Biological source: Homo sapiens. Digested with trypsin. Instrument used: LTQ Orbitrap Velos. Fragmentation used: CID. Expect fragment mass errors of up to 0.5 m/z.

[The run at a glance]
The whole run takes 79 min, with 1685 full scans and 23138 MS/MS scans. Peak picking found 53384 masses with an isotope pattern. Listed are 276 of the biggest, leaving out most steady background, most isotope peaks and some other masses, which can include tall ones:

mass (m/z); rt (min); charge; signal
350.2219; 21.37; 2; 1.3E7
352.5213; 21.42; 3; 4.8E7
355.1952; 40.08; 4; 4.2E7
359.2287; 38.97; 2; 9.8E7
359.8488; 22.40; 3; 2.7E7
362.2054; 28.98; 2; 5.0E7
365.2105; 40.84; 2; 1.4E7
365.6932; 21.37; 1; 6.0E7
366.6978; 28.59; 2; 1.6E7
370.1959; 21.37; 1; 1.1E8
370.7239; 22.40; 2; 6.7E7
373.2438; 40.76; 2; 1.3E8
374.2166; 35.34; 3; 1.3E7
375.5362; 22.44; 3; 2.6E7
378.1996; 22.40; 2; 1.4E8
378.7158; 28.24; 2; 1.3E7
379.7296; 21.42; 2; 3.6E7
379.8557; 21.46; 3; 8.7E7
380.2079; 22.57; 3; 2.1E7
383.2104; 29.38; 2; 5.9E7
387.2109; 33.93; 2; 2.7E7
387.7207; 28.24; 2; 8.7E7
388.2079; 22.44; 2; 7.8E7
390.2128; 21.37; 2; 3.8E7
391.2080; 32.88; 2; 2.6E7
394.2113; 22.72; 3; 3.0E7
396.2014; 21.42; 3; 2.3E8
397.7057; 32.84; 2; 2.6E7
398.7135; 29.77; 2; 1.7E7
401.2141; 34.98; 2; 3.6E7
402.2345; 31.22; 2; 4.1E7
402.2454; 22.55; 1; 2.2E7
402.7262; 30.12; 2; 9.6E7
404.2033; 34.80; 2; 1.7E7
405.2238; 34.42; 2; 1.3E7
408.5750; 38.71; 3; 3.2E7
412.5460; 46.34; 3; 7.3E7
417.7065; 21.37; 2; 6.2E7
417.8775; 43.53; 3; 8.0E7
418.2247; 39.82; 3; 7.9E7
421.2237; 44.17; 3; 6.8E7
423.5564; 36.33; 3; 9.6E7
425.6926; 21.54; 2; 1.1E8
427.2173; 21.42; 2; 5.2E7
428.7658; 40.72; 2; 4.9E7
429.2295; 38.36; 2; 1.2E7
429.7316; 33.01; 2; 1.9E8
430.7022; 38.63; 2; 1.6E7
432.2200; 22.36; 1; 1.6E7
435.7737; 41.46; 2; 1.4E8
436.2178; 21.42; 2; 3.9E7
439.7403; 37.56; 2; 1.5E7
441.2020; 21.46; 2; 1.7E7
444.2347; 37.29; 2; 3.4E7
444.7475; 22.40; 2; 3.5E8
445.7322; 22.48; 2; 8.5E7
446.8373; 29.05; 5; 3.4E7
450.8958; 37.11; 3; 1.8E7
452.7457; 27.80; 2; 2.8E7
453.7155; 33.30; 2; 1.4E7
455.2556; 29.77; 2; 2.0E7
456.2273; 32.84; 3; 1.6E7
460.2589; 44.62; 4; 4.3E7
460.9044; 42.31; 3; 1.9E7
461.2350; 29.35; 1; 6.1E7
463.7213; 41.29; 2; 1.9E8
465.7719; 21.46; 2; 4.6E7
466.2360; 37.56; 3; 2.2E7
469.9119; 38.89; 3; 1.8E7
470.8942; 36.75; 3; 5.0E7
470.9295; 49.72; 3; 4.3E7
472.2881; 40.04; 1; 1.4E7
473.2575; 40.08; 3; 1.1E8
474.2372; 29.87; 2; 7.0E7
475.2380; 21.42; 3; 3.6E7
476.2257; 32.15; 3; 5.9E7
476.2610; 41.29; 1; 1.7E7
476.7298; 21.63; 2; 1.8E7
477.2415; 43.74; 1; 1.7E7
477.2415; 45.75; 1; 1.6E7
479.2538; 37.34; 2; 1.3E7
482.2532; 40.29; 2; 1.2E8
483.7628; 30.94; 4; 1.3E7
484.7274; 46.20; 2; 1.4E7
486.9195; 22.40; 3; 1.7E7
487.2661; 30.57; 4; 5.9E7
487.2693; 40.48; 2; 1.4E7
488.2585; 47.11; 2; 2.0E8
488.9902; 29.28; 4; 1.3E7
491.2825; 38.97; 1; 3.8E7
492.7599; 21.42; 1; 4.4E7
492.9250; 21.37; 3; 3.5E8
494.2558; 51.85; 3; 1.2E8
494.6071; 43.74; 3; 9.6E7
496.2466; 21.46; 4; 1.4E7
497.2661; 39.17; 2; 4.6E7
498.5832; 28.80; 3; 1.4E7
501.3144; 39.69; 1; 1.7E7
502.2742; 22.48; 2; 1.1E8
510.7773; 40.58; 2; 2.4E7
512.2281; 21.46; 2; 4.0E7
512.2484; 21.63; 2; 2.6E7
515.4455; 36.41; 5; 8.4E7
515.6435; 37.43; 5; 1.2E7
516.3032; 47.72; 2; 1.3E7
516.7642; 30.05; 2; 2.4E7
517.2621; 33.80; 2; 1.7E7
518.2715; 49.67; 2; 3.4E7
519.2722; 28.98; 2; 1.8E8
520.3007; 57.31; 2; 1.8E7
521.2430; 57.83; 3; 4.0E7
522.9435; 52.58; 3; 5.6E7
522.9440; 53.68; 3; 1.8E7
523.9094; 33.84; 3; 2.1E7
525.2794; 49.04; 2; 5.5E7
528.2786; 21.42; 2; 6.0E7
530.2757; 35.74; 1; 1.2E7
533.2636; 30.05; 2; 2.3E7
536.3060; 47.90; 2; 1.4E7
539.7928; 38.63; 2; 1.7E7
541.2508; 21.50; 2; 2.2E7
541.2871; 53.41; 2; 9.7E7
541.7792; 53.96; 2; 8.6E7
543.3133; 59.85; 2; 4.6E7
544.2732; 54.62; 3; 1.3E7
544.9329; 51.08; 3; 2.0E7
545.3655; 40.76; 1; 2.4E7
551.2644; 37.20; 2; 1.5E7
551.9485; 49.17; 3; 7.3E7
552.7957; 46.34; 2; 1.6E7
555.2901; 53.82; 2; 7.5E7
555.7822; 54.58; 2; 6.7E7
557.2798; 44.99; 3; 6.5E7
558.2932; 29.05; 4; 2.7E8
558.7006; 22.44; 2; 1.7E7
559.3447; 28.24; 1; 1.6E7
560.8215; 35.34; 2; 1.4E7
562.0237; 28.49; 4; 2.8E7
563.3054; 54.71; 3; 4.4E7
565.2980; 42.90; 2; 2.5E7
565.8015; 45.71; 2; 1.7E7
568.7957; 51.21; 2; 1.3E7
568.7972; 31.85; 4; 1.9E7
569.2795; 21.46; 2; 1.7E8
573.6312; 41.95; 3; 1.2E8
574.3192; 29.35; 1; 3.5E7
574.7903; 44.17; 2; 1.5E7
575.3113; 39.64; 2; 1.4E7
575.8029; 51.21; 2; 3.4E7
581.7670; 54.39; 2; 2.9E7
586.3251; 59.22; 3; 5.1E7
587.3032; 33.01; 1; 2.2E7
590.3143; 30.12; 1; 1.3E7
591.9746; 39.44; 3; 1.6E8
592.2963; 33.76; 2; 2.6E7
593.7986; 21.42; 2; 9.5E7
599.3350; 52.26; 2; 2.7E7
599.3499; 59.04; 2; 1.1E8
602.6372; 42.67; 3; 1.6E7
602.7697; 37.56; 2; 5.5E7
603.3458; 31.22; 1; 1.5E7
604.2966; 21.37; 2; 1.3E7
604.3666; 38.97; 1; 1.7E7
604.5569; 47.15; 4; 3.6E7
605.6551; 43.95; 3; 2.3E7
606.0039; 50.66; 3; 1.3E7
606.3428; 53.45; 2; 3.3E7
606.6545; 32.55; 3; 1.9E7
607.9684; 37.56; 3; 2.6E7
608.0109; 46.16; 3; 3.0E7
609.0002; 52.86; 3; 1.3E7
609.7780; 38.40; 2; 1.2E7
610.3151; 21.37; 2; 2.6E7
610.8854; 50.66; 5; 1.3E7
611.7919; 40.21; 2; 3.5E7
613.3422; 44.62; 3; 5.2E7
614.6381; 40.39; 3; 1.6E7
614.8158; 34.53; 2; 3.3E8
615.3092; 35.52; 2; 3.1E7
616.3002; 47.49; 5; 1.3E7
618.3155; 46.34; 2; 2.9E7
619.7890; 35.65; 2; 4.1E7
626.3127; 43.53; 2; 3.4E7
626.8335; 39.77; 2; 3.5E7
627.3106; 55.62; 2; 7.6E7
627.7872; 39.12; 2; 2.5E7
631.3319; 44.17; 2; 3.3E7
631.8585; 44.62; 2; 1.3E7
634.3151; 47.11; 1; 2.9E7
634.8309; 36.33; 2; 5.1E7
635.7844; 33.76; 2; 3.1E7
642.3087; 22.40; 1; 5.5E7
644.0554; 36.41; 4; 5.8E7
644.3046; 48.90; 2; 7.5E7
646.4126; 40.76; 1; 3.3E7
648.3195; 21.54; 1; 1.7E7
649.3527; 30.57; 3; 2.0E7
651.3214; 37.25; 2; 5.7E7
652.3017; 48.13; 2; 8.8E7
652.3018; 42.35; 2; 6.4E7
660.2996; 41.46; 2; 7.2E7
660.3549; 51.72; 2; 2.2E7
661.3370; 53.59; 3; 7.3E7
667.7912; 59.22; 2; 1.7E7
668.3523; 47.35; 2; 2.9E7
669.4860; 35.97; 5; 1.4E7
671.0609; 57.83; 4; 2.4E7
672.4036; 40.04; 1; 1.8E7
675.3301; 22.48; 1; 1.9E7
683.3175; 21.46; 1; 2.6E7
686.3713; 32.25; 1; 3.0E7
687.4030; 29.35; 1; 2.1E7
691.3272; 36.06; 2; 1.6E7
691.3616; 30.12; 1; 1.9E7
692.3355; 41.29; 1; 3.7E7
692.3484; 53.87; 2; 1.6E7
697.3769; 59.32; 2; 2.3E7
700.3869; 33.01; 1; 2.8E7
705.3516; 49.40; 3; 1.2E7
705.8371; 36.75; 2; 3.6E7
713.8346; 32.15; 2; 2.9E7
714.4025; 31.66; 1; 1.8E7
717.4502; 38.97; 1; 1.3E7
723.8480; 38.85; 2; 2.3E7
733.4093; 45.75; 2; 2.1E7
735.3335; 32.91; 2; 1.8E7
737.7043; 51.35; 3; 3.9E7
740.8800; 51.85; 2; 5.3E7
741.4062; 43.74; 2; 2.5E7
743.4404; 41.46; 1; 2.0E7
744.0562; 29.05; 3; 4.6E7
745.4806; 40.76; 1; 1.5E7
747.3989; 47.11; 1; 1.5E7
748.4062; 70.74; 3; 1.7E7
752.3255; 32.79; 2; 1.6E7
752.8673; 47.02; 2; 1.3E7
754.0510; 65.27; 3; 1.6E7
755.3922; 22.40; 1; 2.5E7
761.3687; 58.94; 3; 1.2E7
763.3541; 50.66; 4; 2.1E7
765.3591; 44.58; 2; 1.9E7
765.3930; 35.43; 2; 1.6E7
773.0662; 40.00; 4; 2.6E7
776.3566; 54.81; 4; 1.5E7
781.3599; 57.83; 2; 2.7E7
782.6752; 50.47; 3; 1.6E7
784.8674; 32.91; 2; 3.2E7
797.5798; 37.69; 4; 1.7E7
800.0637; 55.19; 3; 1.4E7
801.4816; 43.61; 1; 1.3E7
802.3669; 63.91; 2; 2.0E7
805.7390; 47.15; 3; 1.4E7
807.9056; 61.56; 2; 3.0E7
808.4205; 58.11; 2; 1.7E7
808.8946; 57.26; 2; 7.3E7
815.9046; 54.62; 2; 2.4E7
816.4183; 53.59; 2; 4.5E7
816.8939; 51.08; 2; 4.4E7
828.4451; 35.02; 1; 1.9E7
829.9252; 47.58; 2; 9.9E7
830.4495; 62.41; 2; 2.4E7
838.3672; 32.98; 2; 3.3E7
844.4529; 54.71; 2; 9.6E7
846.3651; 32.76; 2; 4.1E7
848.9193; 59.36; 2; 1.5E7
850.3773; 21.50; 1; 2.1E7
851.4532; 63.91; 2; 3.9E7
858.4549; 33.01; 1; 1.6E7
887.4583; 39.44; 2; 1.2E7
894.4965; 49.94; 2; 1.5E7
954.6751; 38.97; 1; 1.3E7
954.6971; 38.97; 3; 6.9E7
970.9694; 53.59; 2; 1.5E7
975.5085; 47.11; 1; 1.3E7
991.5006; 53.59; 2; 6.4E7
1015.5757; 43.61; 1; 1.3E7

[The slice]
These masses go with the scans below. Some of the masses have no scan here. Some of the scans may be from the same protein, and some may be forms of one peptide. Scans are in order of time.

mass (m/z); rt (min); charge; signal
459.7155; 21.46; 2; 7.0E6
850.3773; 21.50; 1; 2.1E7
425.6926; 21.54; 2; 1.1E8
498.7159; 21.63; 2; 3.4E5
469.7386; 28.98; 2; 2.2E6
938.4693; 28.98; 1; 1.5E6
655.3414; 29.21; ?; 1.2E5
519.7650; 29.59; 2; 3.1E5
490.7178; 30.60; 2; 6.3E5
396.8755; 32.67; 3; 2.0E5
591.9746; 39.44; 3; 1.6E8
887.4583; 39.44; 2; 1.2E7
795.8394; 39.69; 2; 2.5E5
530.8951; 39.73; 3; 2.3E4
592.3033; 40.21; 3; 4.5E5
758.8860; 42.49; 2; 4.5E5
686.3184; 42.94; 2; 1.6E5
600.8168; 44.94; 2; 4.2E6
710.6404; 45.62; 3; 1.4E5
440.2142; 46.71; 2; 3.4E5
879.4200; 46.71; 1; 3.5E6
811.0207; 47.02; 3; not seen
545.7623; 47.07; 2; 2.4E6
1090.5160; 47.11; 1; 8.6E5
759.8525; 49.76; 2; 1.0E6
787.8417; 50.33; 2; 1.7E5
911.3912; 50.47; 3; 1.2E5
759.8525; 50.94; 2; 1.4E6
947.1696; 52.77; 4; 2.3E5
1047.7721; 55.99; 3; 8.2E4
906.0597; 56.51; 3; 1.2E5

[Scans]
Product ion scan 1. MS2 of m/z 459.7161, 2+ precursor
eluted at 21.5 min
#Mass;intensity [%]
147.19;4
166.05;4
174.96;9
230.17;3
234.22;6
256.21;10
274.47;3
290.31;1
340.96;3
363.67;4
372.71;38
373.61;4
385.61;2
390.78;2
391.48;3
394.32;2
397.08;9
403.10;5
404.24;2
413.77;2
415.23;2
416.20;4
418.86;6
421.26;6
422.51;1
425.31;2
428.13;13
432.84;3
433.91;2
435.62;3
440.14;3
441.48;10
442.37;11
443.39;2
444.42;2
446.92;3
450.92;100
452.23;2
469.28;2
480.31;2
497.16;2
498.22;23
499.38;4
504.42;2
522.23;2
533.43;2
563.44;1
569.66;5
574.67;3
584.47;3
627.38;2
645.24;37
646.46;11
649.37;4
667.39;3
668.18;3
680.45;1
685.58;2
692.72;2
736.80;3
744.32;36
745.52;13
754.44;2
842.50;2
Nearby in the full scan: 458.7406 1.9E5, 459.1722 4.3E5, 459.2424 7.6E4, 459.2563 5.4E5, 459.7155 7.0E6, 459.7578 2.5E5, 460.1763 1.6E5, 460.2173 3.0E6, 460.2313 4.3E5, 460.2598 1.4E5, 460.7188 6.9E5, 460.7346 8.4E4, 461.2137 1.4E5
Proposed peptide: SSVM[Oxidation]TYSK
Chance of being right: 0.99
Fragment assignments: 174.96 b2, 234.22 y2, 256.21 b3-18, 372.71 y6^2, 397.08 y3, 403.10 b4-18, 404.24 b4-18+i, 416.20 y7^2, 421.26 b4, 450.92 prec-18^2, 498.22 y4, 499.38 y4+i, 627.38 y5-18, 645.24 y5, 667.39 b6-18, 744.32 y6

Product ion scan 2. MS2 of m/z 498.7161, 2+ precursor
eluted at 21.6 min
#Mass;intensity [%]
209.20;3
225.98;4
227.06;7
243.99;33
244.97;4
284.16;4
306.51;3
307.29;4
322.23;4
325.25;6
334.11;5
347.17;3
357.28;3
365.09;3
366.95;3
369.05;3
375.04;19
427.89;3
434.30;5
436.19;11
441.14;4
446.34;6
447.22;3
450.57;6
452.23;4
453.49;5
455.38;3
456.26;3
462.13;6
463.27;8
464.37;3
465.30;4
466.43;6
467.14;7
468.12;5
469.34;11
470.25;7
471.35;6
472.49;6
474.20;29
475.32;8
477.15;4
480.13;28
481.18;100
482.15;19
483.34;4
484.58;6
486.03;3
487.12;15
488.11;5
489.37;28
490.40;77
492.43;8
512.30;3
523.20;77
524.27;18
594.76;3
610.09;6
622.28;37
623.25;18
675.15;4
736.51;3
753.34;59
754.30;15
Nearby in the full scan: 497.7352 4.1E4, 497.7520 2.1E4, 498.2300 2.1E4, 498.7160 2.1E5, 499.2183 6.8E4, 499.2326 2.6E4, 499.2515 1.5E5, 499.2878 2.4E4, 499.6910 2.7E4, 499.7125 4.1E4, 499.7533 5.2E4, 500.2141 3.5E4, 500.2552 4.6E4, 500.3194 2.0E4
Proposed peptide: DQMVSNM[Oxidation]R
Chance of being right: 0.99
Fragment assignments: 225.98 b2-18, 227.06 b2-17, 243.99 b2, 322.23 y2, 347.17 a3, 375.04 b3, 436.19 y3, 474.20 b4, 475.32 b4+i, 523.20 y4, 524.27 y4+i, 622.28 y5, 623.25 y5+i, 753.34 y6, 754.30 y6+i

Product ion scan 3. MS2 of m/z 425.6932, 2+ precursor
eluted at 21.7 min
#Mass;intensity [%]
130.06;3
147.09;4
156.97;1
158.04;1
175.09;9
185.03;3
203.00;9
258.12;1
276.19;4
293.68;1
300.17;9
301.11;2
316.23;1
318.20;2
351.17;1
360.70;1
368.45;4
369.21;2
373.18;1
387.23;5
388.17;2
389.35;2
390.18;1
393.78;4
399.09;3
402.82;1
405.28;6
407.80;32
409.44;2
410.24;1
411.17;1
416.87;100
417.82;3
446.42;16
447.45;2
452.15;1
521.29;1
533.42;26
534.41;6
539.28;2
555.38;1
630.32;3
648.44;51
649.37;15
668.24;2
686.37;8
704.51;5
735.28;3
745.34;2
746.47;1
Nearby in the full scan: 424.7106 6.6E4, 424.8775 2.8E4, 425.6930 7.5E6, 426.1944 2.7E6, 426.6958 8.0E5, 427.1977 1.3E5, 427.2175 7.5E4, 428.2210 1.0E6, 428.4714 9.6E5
Proposed peptide: DSDSGLEK
Chance of being right: 0.99
Fragment assignments: 147.09 y1, 175.09 a2, 185.03 b2-18, 203.00 b2, 276.19 y2, 300.17 b3-18, 318.20 b3, 368.45 y7^2, 387.23 b4-18, 405.28 b4, 416.87 prec-18^2, 446.42 y4, 447.45 y4+i, 533.42 y5, 534.41 y5+i, 630.32 y6-18, 648.44 y6, 649.37 y6+i, 686.37 b7-18, 704.51 b7

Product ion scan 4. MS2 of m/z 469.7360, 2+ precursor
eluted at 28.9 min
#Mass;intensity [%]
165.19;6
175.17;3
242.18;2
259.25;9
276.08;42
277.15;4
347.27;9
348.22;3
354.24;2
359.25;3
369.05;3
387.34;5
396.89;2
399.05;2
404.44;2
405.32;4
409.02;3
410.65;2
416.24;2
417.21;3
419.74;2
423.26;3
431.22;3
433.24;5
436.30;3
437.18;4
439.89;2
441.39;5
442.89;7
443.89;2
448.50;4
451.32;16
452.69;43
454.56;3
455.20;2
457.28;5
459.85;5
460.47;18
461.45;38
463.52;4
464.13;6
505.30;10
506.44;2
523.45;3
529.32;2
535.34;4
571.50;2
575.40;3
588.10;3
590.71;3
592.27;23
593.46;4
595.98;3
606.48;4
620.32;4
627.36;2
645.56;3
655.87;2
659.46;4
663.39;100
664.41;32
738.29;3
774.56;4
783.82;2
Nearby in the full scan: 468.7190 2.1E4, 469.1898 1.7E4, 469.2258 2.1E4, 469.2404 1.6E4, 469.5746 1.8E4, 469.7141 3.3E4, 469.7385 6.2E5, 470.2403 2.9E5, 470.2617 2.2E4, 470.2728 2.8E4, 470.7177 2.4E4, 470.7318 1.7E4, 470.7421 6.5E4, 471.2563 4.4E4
Proposed peptide: FQASTQTR
Chance of being right: 0.99
Fragment assignments: 175.17 y1, 259.25 b2-17 or y2-17, 276.08 b2 or y2, 347.27 b3, 416.24 b4-18, 417.21 b4-17, 460.47 prec-18^2, 505.30 y4, 506.44 y4+i, 535.34 b5, 592.27 y5, 593.46 y5+i, 663.39 y6, 664.41 y6+i

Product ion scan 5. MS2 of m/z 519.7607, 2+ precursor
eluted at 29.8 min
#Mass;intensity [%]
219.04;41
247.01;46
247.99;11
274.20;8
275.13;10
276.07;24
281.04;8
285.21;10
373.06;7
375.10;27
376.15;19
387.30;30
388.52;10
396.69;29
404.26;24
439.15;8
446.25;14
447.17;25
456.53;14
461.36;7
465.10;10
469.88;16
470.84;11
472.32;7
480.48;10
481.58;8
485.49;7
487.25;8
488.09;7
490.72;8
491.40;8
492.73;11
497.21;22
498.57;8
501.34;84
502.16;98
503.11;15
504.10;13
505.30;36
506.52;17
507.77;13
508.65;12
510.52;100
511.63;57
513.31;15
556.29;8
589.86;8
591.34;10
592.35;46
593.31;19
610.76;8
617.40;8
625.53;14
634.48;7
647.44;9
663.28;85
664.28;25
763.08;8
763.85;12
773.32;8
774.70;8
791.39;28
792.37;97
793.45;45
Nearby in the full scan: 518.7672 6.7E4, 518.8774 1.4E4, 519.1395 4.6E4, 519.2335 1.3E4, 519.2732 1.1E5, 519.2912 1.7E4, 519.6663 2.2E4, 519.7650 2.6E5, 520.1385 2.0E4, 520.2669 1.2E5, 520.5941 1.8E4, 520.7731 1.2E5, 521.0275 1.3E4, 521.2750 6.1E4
Compared with scan 4, this peptide measures about 100.05 Da heavier. Recurring here: that scan's y4, y5 and y6. Shifted by that mass: scan 4's b3 to 447.17 (b4 here).
Proposed peptide: VFQ[Deamidated]ASTQTR
Chance of being right: 0.90
Close rivals: VFQASTQTR picked at isotope +1 (confidence 0.05)
The extra dalton could be deamidation or an isotope peak.
Fragment assignments, assuming the first: 219.04 a2, 247.01 b2, 276.07 y2, 396.69 y7^2, 404.26 y3, 447.17 b4, 461.36 y8-18^2, 487.25 y4-18, 505.30 y4, 510.52 prec-18^2, 592.35 y5, 593.31 y5+i, 617.40 b6-18, 663.28 y6, 664.28 y6+i, 792.37 y7, 793.45 y7+i

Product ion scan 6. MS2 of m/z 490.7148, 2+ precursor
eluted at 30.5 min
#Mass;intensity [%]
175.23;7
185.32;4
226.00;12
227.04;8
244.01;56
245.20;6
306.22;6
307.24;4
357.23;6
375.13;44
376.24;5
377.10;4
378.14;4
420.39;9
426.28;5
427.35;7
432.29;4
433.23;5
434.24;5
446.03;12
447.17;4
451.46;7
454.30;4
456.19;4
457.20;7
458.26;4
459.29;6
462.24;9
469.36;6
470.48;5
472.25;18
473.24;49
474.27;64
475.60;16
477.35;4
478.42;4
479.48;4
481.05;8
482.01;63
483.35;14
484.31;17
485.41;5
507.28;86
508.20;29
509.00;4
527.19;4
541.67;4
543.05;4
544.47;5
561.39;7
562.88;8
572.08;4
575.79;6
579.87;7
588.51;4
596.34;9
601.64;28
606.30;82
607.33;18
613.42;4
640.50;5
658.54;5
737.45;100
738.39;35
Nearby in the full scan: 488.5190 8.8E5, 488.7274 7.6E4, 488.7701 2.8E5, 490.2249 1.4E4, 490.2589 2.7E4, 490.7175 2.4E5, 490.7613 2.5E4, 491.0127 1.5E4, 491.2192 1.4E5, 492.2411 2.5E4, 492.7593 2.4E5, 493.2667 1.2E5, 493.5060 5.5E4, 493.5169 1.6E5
Compared with scan 2, the neutral mass is about 16.00 Da lighter. Recurring here: scan 2's b2, b3 and b4. Shifted by that mass: that scan's y2 to 306.22, y3 to 420.39, y4 to 507.28, y5 to 606.30, y6 to 737.45.
Proposed peptide: DQMVSNMR
Chance of being right: 0.99
Fragment assignments: 175.23 y1, 226.00 b2-18, 244.01 b2, 306.22 y2, 357.23 b3-18, 375.13 b3, 376.24 b3+i, 420.39 y3, 456.19 b4-18, 457.20 b4-17, 474.27 b4, 482.01 prec-18^2, 507.28 y4, 508.20 y4+i, 561.39 b5, 606.30 y5, 607.33 y5+i, 737.45 y6, 738.39 y6+i

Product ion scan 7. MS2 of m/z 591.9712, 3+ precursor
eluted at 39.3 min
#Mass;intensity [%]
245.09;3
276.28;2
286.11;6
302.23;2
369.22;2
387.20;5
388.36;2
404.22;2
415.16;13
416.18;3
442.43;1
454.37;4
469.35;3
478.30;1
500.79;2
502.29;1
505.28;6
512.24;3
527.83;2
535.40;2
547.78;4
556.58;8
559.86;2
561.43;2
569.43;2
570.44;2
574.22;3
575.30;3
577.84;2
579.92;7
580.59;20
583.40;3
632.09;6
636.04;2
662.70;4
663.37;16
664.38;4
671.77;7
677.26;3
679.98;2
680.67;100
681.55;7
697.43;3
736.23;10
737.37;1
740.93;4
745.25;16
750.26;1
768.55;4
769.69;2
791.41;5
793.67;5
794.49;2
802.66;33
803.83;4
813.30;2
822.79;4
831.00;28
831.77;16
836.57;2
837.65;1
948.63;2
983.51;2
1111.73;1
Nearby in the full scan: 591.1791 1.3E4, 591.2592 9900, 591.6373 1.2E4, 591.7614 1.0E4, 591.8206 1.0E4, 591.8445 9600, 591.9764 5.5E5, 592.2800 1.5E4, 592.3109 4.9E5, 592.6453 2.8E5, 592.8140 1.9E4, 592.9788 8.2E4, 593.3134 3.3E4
Compared with scan 5, this peptide measures about 735.38 Da heavier. The peaks in common include scan 5's y2, y3, y4 and y6.
Proposed peptide: IGDEPPKVFQASTQTR
Chance of being right: 0.99
Fragment assignments: 276.28 y2, 286.11 b3, 404.22 y3, 415.16 b4, 416.18 b4+i, 505.28 y4, 512.24 b5, 556.58 b10^2, 632.09 y11^2, 663.37 y6, 664.38 y6+i, 680.67 y12^2, 736.23 y13-18^2 or y13-17^2, 745.25 y13^2, 791.41 y7, 802.66 y14^2, 831.00 y15^2, 983.51 b9

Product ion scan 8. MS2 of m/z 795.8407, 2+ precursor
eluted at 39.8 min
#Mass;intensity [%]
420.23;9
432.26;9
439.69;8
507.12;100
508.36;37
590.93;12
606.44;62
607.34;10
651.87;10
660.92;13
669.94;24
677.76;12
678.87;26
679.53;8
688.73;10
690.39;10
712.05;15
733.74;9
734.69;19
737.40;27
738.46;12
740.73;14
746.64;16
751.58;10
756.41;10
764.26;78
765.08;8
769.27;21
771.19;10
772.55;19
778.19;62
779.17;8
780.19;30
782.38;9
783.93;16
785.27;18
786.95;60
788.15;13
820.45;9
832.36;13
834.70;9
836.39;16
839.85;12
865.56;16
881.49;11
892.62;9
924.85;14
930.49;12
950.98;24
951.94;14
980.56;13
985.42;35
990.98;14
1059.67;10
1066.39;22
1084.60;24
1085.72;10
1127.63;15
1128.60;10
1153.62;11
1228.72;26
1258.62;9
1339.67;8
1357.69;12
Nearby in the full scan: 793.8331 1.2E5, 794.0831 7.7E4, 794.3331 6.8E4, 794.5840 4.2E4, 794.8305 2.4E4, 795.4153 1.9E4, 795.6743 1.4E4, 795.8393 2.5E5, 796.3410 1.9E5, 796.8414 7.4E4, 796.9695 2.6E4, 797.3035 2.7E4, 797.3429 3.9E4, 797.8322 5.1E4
Against scan 6, the neutral mass is about 610.25 Da heavier. The peaks in common include that scan's y3, y4, y5 and y6. Shifted by that mass: scan 6's b3 to 985.42 (b8 here), b4 to 1084.60 (b9 here).
Proposed peptide: SFQTM[Oxidation]DQMVSNMR
Chance of being right: 0.99
Fragment assignments: 420.23 y3, 507.12 y4, 606.44 y5, 607.34 y5+i, 678.87 y11^2, 737.40 y6, 738.46 y6+i, 786.95 prec-18^2, 836.39 b7-18, 865.56 y7, 980.56 y8, 985.42 b8, 1084.60 b9, 1085.72 b9+i, 1127.63 y9, 1128.60 y9+i, 1153.62 b10-18, 1228.72 y10, 1339.67 y11-17

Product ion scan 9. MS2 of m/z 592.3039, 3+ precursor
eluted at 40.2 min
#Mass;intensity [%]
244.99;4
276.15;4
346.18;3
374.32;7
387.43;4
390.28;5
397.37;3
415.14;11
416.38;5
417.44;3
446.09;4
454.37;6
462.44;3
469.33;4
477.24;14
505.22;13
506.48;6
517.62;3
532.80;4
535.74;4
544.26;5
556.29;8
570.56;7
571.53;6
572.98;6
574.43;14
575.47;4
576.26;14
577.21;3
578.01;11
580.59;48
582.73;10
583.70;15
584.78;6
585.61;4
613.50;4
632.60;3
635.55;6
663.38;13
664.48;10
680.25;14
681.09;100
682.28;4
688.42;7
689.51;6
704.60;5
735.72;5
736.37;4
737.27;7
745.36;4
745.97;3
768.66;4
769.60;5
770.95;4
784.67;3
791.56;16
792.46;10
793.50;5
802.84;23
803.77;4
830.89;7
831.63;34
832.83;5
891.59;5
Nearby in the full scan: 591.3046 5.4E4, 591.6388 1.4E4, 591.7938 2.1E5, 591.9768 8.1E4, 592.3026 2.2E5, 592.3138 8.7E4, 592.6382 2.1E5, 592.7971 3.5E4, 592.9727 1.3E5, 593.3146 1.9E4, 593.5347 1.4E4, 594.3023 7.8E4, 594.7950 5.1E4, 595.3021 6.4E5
Relative to scan 7, this peptide measures about 1.00 Da heavier. The peaks in common include that scan's b4, y2, y4, y6, y12^2, y13^2 and y14^2.
Proposed peptide: IGDEPPKVFQ[Deamidated]ASTQTR
Chance of being right: 0.55
Close rivals: IGDEPPKVFQASTQ[Deamidated]TR (confidence 0.25); IGDEPPKVFQASTQTR picked at isotope +1 (confidence 0.15)
Fragment assignments, assuming the first: 276.15 y2, 415.14 b4, 505.22 y4, 663.38 y6, 681.09 y12^2, 737.27 b7, 745.36 y13^2, 802.84 y14^2, 831.63 y15^2

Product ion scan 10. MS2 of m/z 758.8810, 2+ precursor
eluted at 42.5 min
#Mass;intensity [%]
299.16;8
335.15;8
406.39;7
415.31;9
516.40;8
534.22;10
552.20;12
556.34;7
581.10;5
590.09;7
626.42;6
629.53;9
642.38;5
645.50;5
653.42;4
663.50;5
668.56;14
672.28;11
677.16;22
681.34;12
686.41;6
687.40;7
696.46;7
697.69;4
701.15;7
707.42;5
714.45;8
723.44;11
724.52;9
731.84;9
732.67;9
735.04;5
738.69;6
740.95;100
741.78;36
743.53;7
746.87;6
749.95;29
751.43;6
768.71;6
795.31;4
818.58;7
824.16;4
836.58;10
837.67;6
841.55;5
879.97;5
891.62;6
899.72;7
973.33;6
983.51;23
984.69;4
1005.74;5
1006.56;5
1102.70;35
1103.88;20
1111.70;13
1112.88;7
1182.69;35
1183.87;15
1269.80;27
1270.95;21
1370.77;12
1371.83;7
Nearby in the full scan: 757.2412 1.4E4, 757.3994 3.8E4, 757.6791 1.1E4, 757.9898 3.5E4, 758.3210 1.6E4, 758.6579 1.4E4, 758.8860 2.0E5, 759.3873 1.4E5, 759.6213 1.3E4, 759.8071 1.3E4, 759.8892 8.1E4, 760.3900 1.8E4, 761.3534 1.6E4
Relative to scan 7, the neutral mass is about 257.14 Da lighter. Shared peaks include that scan's b4 and b9. Moved by the same mass, divided by the ion's charge: scan 7's y6 to 406.39 (y4 here), y7 to 534.22 (y5 here), y12^2 to 552.20 (y10^2 here).
Proposed peptide: IGDEPPKVFQASTQ
Chance of being right: 0.99
Fragment assignments: 335.15 y3, 406.39 y4, 415.31 b4, 516.40 y5-18, 534.22 y5, 552.20 y10^2, 663.50 y6-18, 681.34 y6, 749.95 prec-18^2, 818.58 b8-18, 836.58 b8, 837.67 b8+i, 891.62 y8-17, 983.51 b9, 984.69 b9+i, 1005.74 y9, 1102.70 y10, 1103.88 y10+i, 1111.70 b10, 1112.88 b10+i, 1182.69 b11, 1183.87 b11+i, 1269.80 b12, 1270.95 b12+i, 1370.77 b13, 1371.83 b13+i

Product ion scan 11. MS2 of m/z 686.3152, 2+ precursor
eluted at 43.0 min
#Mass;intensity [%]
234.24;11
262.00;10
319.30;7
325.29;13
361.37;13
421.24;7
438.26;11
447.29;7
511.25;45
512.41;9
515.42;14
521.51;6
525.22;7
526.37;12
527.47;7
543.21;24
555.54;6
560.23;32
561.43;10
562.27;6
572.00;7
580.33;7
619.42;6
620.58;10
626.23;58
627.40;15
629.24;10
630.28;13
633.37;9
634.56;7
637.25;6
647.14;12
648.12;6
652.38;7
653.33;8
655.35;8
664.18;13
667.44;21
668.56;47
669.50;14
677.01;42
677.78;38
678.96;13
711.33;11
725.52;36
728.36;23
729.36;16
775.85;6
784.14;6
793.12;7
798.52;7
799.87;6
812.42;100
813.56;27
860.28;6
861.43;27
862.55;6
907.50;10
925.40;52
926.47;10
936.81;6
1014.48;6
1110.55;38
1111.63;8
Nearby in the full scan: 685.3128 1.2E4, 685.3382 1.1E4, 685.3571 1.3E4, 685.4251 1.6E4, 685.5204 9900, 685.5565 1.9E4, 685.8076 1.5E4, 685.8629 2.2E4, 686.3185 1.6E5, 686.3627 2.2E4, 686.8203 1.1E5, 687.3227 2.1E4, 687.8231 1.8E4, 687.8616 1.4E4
Proposed peptide: NFGQLSVDPNGHS
Chance of being right: 0.99
Fragment assignments: 234.24 a2, 262.00 b2, 319.30 b3, 447.29 b4, 511.25 y5, 512.41 y5+i, 543.21 b5-17, 560.23 b5, 561.43 b5+i, 619.42 a6, 626.23 y6, 627.40 y6+i, 629.24 b6-18 or y12^2, 630.28 b6-17, 647.14 b6, 648.12 b6+i, 677.01 prec-18^2, 725.52 y7, 728.36 b7-18, 812.42 y8, 813.56 y8+i, 861.43 b8, 862.55 b8+i, 907.50 y9-18, 925.40 y9, 926.47 y9+i, 1110.55 y11

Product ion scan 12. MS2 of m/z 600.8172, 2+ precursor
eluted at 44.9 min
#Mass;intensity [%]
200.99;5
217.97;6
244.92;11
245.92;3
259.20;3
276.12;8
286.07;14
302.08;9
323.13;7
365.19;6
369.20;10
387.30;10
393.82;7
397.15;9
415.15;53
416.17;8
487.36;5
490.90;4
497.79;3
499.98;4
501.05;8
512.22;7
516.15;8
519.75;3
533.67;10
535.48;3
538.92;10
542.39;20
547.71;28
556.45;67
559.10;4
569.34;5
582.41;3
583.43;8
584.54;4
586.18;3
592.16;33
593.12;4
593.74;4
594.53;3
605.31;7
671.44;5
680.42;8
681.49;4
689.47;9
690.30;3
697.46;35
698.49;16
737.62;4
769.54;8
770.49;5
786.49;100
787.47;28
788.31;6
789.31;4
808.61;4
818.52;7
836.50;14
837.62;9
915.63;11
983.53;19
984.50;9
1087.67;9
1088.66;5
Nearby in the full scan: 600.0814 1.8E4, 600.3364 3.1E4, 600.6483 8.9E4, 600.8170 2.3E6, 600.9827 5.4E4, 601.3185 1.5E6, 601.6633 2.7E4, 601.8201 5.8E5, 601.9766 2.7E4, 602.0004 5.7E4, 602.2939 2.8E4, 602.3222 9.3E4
Relative to scan 10, the neutral mass is about 316.13 Da lighter. The peaks in common include that scan's b4, b8 and b9. Shifted by that mass, divided by the ion's charge: that scan's y5 to 217.97 (y2 here), y6 to 365.19 (y3 here), y9 to 689.47 (y6 here), y10 to 786.49 (y7 here), y10^2 to 393.82 (y7^2 here).
Proposed peptide: IGDEPPKVFQA
Chance of being right: 0.99
Fragment assignments: 217.97 y2, 286.07 b3, 365.19 y3, 369.20 b7^2, 387.30 a4, 393.82 y7^2, 397.15 b4-18, 415.15 b4, 416.17 b4+i, 512.22 b5, 556.45 b10^2, 671.44 y6-18, 689.47 y6, 690.30 y6+i, 769.54 y7-17, 770.49 y7-17+i, 786.49 y7, 787.47 y7+i, 818.52 b8-18, 836.50 b8, 837.62 b8+i, 915.63 y8, 983.53 b9, 984.50 b9+i, 1087.67 y10, 1088.66 y10+i

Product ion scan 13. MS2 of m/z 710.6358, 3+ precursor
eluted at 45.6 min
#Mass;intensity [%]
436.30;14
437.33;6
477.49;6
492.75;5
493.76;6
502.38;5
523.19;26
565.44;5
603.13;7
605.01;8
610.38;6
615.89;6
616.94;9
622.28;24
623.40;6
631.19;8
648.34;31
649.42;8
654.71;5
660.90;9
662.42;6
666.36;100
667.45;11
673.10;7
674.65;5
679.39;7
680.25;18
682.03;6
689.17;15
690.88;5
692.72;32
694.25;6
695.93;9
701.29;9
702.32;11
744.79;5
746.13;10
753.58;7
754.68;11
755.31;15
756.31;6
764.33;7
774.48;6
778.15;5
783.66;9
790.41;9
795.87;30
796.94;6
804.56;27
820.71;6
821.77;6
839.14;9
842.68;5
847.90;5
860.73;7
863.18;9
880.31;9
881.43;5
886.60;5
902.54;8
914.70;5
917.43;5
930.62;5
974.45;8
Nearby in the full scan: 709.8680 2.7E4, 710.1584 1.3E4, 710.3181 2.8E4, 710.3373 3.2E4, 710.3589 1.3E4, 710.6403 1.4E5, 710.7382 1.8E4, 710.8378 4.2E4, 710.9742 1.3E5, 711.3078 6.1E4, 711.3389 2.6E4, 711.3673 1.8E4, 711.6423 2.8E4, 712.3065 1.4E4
Against scan 2, the neutral mass is about 1133.47 Da heavier. Recurring here: scan 2's y3, y4 and y5.
Proposed peptide: HTDVSSFQTMDQMVSNM[Oxidation]R
Chance of being right: 0.99
Fragment assignments: 436.30 y3, 523.19 y4, 622.28 y5, 623.40 y5+i, 680.25 b12-18^2, 689.17 b12^2, 754.68 b13^2, 804.56 b14^2

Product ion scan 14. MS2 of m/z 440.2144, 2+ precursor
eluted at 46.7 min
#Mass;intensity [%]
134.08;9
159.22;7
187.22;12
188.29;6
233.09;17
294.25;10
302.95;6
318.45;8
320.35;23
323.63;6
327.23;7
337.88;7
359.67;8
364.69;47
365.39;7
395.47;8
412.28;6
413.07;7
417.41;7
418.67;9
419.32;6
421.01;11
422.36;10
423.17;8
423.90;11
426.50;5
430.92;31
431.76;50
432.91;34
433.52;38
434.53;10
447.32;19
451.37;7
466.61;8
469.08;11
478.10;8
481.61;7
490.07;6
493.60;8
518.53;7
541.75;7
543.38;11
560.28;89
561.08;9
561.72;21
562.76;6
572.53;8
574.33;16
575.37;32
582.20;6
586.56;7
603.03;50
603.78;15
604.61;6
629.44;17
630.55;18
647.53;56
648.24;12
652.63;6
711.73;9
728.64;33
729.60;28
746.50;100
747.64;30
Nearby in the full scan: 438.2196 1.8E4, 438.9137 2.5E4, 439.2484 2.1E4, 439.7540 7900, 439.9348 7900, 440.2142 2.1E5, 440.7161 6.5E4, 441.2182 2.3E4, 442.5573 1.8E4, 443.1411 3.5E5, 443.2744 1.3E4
Relative to scan 11, the neutral mass is about 492.20 Da lighter. The peaks in common include that scan's b4, b5 and b6. Moved by the same mass: scan 11's y6 to 134.08 (y1 here), y7 to 233.09 (y2 here), y8 to 320.35 (y3 here), y9 to 433.52 (y4 here).
Proposed peptide: NFGQLSVD
Chance of being right: 0.98
Fragment assignments: 134.08 y1, 233.09 y2, 320.35 y3, 419.32 a4, 430.92 prec-18^2, 433.52 y4, 434.53 y4+i, 447.32 b4, 543.38 b5-17 or y5-18, 560.28 b5, 561.08 b5+i, 629.44 b6-18, 647.53 b6, 746.50 b7, 747.64 b7+i

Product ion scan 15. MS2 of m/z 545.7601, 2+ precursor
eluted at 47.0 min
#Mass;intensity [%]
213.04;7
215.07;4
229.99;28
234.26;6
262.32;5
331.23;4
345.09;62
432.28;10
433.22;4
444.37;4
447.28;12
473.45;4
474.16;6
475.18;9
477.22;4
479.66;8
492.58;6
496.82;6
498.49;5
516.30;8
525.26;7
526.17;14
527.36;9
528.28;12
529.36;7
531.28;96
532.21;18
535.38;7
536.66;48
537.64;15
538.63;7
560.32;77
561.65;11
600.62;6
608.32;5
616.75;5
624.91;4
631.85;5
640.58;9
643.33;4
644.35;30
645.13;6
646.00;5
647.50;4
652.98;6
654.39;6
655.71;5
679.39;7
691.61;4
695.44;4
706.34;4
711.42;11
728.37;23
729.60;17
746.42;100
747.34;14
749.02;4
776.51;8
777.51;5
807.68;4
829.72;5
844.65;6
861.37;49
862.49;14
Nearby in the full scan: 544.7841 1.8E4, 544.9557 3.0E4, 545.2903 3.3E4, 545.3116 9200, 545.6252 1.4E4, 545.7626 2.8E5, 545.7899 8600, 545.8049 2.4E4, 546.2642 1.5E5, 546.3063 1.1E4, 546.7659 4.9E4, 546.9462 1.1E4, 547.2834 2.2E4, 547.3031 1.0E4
Compared with scan 14, the neutral mass is about 211.09 Da heavier. Shared peaks include scan 14's b4, b5 and b7. Shifted by that mass: that scan's y1 to 345.09 (y3 here), y2 to 444.37 (y4 here), y3 to 531.28 (y5 here), y4 to 644.35 (y6 here).
Proposed peptide: NFGQLSVDPN
Chance of being right: 0.99
Fragment assignments: 345.09 y3, 444.37 y4, 447.28 b4, 531.28 y5, 532.21 y5+i, 536.66 prec-18^2, 560.32 b5, 644.35 y6, 728.37 b7-18, 746.42 b7, 747.34 b7+i, 861.37 b8, 862.49 b8+i

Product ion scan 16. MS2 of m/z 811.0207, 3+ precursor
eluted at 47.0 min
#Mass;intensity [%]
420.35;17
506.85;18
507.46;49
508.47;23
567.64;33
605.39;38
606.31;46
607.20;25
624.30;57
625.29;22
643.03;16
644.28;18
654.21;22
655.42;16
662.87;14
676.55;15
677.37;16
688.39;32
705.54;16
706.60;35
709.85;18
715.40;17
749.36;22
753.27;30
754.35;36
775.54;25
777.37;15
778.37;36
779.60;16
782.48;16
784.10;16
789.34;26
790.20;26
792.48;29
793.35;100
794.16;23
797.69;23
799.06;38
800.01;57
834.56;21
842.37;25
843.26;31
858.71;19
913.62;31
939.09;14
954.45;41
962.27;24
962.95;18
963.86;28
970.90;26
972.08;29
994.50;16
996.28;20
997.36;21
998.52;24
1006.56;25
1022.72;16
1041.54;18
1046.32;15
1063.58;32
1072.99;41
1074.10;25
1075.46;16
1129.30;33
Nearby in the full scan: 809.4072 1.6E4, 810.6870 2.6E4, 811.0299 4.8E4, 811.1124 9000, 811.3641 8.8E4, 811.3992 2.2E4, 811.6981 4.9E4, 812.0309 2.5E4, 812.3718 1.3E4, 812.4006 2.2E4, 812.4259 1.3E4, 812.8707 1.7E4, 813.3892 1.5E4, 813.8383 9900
Compared with scan 8, this peptide measures about 840.37 Da heavier. Shared peaks include scan 8's y3, y4 and y5.
Proposed peptide: SLTHTDVSSFQTMDQM[Oxidation]VSNMR
Chance of being right: 0.95
Close rivals: SLTHTDVSSFQTM[Oxidation]DQMVSNMR (confidence 0.05)
Too few site-determining ions to place the modification firmly.
Fragment assignments, assuming the first: 420.35 y3, 507.46 y4, 508.47 y4+i, 606.31 y5, 753.27 y6, 754.35 b7, 913.62 b16^2, 962.95 b17^2, 996.28 y8, 997.36 y17^2 or b18-18^2, 1006.56 b18^2, 1063.58 b19^2, 1075.46 b10, 1129.30 b20^2

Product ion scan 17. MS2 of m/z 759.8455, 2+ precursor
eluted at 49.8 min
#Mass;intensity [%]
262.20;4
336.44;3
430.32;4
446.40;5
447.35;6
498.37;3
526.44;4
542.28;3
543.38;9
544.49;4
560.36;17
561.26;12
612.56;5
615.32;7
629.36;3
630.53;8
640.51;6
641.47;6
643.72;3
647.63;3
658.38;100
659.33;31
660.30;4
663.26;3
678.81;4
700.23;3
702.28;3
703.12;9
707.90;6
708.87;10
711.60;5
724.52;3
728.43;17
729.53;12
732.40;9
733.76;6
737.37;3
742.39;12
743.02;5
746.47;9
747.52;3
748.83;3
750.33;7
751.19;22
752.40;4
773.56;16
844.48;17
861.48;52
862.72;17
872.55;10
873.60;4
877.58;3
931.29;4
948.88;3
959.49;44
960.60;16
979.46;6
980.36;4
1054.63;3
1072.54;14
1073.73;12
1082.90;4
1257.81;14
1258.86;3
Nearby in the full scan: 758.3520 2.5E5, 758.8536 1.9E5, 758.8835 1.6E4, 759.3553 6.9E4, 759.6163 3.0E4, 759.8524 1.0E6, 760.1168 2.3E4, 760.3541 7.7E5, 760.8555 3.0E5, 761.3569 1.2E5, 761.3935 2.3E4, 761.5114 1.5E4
Against scan 11, the neutral mass is about 147.06 Da heavier. Recurring here: that scan's b2, b5 and b8. Moved by the same mass: scan 11's y5 to 658.38 (y6 here), y6 to 773.56 (y7 here), y7 to 872.55 (y8 here), y8 to 959.49 (y9 here), y11 to 1257.81 (y12 here).
Proposed peptide: NFGQLSVDPNGHSF
Chance of being right: 0.99
Fragment assignments: 262.20 b2, 430.32 b4-17, 542.28 b5-18, 543.38 b5-17 or y5-18, 560.36 b5, 561.26 y5, 658.38 y6, 659.33 y6+i, 703.12 y13^2, 728.43 b7-18, 746.47 b7, 747.52 b7+i, 751.19 prec-18^2, 773.56 y7, 844.48 b8-17, 861.48 b8, 872.55 y8, 873.60 y8+i, 959.49 y9, 960.60 y9+i, 1072.54 y10 or b10, 1257.81 y12, 1258.86 y12+i

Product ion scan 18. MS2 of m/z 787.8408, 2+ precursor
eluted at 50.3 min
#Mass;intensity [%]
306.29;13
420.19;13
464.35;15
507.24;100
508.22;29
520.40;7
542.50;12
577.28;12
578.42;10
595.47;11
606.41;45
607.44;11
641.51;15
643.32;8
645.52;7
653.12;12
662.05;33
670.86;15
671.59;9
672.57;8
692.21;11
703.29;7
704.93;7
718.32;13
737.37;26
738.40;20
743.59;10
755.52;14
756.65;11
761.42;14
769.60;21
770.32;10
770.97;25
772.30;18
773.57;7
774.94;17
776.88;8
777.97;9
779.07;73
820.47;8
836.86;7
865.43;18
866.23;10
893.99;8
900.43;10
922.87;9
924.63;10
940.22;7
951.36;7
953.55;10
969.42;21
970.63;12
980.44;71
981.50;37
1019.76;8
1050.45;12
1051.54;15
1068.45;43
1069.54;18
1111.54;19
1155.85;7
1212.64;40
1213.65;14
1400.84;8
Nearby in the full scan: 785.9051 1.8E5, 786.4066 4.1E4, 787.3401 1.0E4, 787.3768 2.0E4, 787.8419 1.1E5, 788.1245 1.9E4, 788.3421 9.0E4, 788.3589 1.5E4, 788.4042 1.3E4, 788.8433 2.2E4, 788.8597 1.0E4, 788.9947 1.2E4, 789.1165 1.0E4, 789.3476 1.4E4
Relative to scan 8, this peptide measures about 16.00 Da lighter. The peaks in common include scan 8's y3, y4, y5, y6, y7 and y8. Shifted by that mass, divided by the ion's charge: scan 8's b8 to 969.42, b9 to 1068.45, y9 to 1111.54, y10 to 1212.64, y11^2 to 670.86.
Proposed peptide: SFQTMDQMVSNMR
Chance of being right: 0.99
Fragment assignments: 306.29 y2, 420.19 y3, 464.35 b4, 507.24 y4, 508.22 y4+i, 577.28 b5-18, 606.41 y5, 607.44 y5+i, 662.05 y11-18^2, 670.86 y11^2, 692.21 b6-18, 737.37 y6, 779.07 prec-18^2, 820.47 b7-18, 865.43 y7, 951.36 b8-18, 969.42 b8, 980.44 y8, 981.50 y8+i, 1050.45 b9-18, 1051.54 b9-17, 1068.45 b9, 1069.54 b9+i, 1111.54 y9, 1212.64 y10, 1213.65 y10+i

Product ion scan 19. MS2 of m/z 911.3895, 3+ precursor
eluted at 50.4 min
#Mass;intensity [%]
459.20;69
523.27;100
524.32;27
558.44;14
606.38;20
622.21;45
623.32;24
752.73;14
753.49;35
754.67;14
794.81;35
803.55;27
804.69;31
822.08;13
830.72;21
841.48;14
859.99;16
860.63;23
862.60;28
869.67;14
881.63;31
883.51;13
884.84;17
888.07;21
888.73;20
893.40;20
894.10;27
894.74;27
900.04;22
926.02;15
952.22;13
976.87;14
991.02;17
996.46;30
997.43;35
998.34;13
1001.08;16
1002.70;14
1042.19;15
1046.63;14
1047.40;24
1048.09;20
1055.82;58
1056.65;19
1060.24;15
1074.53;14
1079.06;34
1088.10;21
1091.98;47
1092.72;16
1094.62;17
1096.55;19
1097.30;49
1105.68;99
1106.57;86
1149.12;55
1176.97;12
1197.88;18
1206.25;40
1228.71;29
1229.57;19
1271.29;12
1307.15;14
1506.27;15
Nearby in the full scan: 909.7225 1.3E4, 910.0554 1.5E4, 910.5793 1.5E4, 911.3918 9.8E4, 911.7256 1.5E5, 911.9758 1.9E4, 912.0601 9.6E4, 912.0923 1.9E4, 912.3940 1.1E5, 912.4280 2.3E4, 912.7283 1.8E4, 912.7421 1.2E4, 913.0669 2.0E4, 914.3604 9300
Against scan 13, the neutral mass is about 602.26 Da heavier. Recurring here: scan 13's y4 and y5. Shifted by that mass, divided by the ion's charge: scan 13's b14^2 to 1105.68 (b20^2 here).
Proposed peptide: GEDSLTHTDVSSFQTMDQMVSNM[Oxidation]R
Chance of being right: 0.99
Fragment assignments: 523.27 y4, 524.32 y4+i, 622.21 y5, 623.32 y5+i, 752.73 y12^2, 753.49 y6, 754.67 y6+i, 803.55 b15^2, 841.48 b8, 859.99 b16-18^2, 881.63 y7, 996.46 y8, 1055.82 b19^2 or b10, 1105.68 b20^2, 1149.12 b21^2, 1206.25 b22^2, 1228.71 y10

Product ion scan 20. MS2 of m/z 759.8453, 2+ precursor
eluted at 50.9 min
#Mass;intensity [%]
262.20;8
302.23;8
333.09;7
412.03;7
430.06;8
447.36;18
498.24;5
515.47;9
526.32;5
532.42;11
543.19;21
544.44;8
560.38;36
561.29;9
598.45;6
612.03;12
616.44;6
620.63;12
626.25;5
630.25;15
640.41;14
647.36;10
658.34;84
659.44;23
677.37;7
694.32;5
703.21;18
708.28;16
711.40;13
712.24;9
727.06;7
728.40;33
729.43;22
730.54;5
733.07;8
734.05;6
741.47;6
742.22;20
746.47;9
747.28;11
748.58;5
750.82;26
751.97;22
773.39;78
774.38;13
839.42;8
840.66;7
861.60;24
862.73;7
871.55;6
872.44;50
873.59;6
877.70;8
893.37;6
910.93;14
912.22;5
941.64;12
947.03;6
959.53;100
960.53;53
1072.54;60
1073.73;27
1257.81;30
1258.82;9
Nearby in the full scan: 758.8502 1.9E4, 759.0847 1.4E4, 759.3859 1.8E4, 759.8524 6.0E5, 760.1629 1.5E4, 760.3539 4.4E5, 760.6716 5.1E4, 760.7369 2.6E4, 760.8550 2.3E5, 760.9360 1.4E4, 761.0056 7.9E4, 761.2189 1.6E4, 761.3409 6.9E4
The same precursor as scan 17. Recurring here: that scan's b7, b8, y6, y7, y8, y9, y12 and y13^2.
Proposed peptide: NFGQLSVDPNGHSF
Chance of being right: 0.99
Fragment assignments: 262.20 b2, 302.23 b3-17, 447.36 y4 or b4, 532.42 a5, 543.19 b5-17 or y5-18, 544.44 y5-17, 560.38 b5, 620.63 y12-18^2, 630.25 b6-17, 640.41 y6-18, 647.36 b6, 658.34 y6, 659.44 y6+i, 703.21 y13^2, 728.40 b7-18, 746.47 b7, 750.82 prec-18^2, 773.39 y7, 774.38 y7+i, 861.60 b8, 862.73 b8+i, 872.44 y8, 873.59 y8+i, 941.64 b9-17 or y9-18, 959.53 y9, 960.53 y9+i, 1072.54 y10, 1073.73 y10+i, 1257.81 y12, 1258.82 y12+i

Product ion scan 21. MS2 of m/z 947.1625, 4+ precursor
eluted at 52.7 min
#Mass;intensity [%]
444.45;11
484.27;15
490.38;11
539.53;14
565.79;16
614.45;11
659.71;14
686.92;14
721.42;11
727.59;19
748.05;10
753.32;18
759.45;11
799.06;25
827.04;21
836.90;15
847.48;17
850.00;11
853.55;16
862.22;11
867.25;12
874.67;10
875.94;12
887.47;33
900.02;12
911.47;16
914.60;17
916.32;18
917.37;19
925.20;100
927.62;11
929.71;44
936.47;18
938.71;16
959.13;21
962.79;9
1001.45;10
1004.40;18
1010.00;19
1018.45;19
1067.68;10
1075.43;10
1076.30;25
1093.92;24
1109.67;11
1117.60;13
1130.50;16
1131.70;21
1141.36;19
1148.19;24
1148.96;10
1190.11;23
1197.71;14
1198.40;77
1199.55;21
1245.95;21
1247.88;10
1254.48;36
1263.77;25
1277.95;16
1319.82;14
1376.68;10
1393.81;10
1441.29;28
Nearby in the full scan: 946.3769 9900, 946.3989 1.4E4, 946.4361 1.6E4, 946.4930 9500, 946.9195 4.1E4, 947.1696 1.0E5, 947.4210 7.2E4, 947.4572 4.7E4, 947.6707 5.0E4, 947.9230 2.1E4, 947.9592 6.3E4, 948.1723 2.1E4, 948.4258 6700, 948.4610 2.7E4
Proposed peptide: KTGDEEVNQEFIN[Deamidated]M[Oxidation]NESDAHAFDEEWQSEVLK
Chance of being right: 0.25
Close rivals: KTGDEEVNQEFIN[Deamidated]MNESDAHAFDEEW[Oxidation]QSEVLK (confidence 0.20); KTGDEEVNQEFINM[Oxidation]NESDAHAFDEEWQSEVLK picked at isotope +1 (confidence 0.15); KTGDEEVNQEFINM[Oxidation]N[Deamidated]ESDAHAFDEEWQSEVLK (confidence 0.10)
Fragment assignments, assuming the first: 565.79 b10^2, 753.32 b13^2, 759.45 b7, 827.04 b14^2, 1018.45 y8, 1067.68 y18^2, 1130.50 b10, 1141.36 y19^2, 1198.40 y20^2

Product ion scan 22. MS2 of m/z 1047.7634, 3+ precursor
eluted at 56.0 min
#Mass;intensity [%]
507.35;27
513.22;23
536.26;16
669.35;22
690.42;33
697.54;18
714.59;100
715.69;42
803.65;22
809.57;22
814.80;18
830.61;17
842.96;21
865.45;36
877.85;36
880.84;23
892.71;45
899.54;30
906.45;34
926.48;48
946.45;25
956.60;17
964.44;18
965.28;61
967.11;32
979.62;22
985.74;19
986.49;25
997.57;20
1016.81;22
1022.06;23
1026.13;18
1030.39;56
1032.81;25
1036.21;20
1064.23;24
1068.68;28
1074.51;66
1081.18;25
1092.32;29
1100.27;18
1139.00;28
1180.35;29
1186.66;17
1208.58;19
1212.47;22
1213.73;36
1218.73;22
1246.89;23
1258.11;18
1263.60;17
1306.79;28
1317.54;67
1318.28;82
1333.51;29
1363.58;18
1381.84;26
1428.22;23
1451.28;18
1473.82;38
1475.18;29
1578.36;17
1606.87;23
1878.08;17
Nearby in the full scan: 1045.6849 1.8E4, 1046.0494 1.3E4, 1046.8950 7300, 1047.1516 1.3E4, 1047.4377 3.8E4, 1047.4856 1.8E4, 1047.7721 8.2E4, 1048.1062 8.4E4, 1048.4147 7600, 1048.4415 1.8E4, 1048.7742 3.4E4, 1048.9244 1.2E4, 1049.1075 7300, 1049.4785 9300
Proposed peptide: GHN[Deamidated]DGEDSLTHTDVSSFQ[Deamidated]TMDQMVSNMR
Chance of being right: 0.40
Close rivals: GHNDGEDSLTHTDVSSFQ[Deamidated]TMDQMVSNMR picked at isotope +1 (confidence 0.25); GHN[Deamidated]DGEDSLTHTDVSSFQTMDQMVSNMR picked at isotope +1 (confidence 0.15)
The extra dalton could be deamidation or an isotope peak.
Fragment assignments, assuming the first: 507.35 y4, 865.45 y7, 906.45 y24^3, 926.48 b9, 946.45 b26^3, 956.60 b18-18^2, 965.28 b18^2, 1139.00 b21^2, 1208.58 y21^2, 1212.47 y10, 1318.28 b24^2, 1363.58 b13-17, 1475.18 b27-18^2

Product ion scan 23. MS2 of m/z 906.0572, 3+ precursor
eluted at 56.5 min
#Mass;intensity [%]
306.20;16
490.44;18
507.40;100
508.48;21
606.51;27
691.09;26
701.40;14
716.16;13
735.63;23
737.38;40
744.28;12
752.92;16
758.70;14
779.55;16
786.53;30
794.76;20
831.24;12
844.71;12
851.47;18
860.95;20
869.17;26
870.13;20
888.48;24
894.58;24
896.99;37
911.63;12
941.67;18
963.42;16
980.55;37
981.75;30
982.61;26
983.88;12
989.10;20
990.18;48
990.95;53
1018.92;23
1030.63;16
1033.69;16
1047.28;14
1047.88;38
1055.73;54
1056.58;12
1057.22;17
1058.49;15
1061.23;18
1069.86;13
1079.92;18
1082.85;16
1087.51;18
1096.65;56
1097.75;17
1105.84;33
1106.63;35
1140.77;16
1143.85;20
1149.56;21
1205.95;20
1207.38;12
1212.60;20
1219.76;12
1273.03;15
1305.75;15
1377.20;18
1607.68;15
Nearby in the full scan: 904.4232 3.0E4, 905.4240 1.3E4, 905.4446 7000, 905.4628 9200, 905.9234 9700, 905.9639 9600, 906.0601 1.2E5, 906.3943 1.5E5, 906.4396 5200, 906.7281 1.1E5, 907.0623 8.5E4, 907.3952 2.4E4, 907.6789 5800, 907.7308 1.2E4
Relative to scan 19, the neutral mass is about 16.00 Da lighter. Recurring here: scan 19's b20^2. Moved by the same mass: that scan's y4 to 507.40, y5 to 606.51, y6 to 737.38, y8 to 980.55, y10 to 1212.60.
Proposed peptide: GEDSLTHTDVSSFQTMDQMVSNMR
Chance of being right: 0.90
Fragment assignments: 306.20 y2, 507.40 y4, 508.48 y4+i, 606.51 y5, 735.63 y12-18^2, 737.38 y6, 752.92 b14^2, 869.17 b16^2, 980.55 y8, 989.10 y17^2, 1047.28 b19-18^2, 1055.73 b10, 1056.58 b10+i, 1096.65 b20-18^2, 1105.84 b20^2, 1212.60 y10

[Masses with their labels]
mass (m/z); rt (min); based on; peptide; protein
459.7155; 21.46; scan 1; SSVM[Oxidation]TYSK; MLF1
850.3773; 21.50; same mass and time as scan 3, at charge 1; DSDSGLEK; MLF1
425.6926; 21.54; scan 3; DSDSGLEK; MLF1
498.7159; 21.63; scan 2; DQMVSNM[Oxidation]R; MLF1
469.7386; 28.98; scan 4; FQASTQTR; MLF1
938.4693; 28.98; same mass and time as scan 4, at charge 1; FQASTQTR; MLF1
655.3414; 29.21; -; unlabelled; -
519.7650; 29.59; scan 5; VFQ[Deamidated]ASTQTR; MLF1
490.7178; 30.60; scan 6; DQMVSNMR; MLF1
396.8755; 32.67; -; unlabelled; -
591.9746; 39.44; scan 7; IGDEPPKVFQASTQTR; MLF1
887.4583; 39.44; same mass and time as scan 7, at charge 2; IGDEPPKVFQASTQTR; MLF1
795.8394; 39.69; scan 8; SFQTM[Oxidation]DQMVSNMR; MLF1
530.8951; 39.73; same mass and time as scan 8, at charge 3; SFQTM[Oxidation]DQMVSNMR; MLF1
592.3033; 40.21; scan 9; IGDEPPKVFQ[Deamidated]ASTQTR (modification uncertain); MLF1
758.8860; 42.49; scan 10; IGDEPPKVFQASTQ; MLF1
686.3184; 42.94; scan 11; NFGQLSVDPNGHS; MLF1
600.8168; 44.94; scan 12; IGDEPPKVFQA; MLF1
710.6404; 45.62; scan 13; HTDVSSFQTMDQMVSNM[Oxidation]R; MLF1
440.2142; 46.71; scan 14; NFGQLSVD; MLF1
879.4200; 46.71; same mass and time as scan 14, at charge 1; NFGQLSVD; MLF1
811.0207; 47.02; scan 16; SLTHTDVSSFQTMDQM[Oxidation]VSNMR (site uncertain); MLF1
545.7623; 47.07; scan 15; NFGQLSVDPN; MLF1
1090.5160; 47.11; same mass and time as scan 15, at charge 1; NFGQLSVDPN; MLF1
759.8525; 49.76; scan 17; NFGQLSVDPNGHSF; MLF1
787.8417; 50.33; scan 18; SFQTMDQMVSNMR; MLF1
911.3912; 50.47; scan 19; GEDSLTHTDVSSFQTMDQMVSNM[Oxidation]R; MLF1
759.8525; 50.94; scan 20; NFGQLSVDPNGHSF; MLF1
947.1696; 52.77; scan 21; KTGDEEVNQEFIN[Deamidated]M[Oxidation]NESDAHAFDEEWQSEVLK (only a guess); MLF1, if the peptide is right
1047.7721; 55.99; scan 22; GHN[Deamidated]DGEDSLTHTDVSSFQ[Deamidated]TMDQMVSNMR (only a guess); MLF1, if the peptide is right
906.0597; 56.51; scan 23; GEDSLTHTDVSSFQTMDQMVSNMR; MLF1

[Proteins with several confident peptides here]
- Scans 1, 2, 3, 4, 5, 6, 7, 8, 9, 10, 11, 12, 13, 14, 15, 16, 17, 18, 19, 20 and 23: 16 peptides of Myeloid leukemia factor 1 (MLF1, P58340). These scans cover residues 60-83, 92-105, 108-131 and 146-153 of its 268 residues. Scans 21 and 22 may belong here too.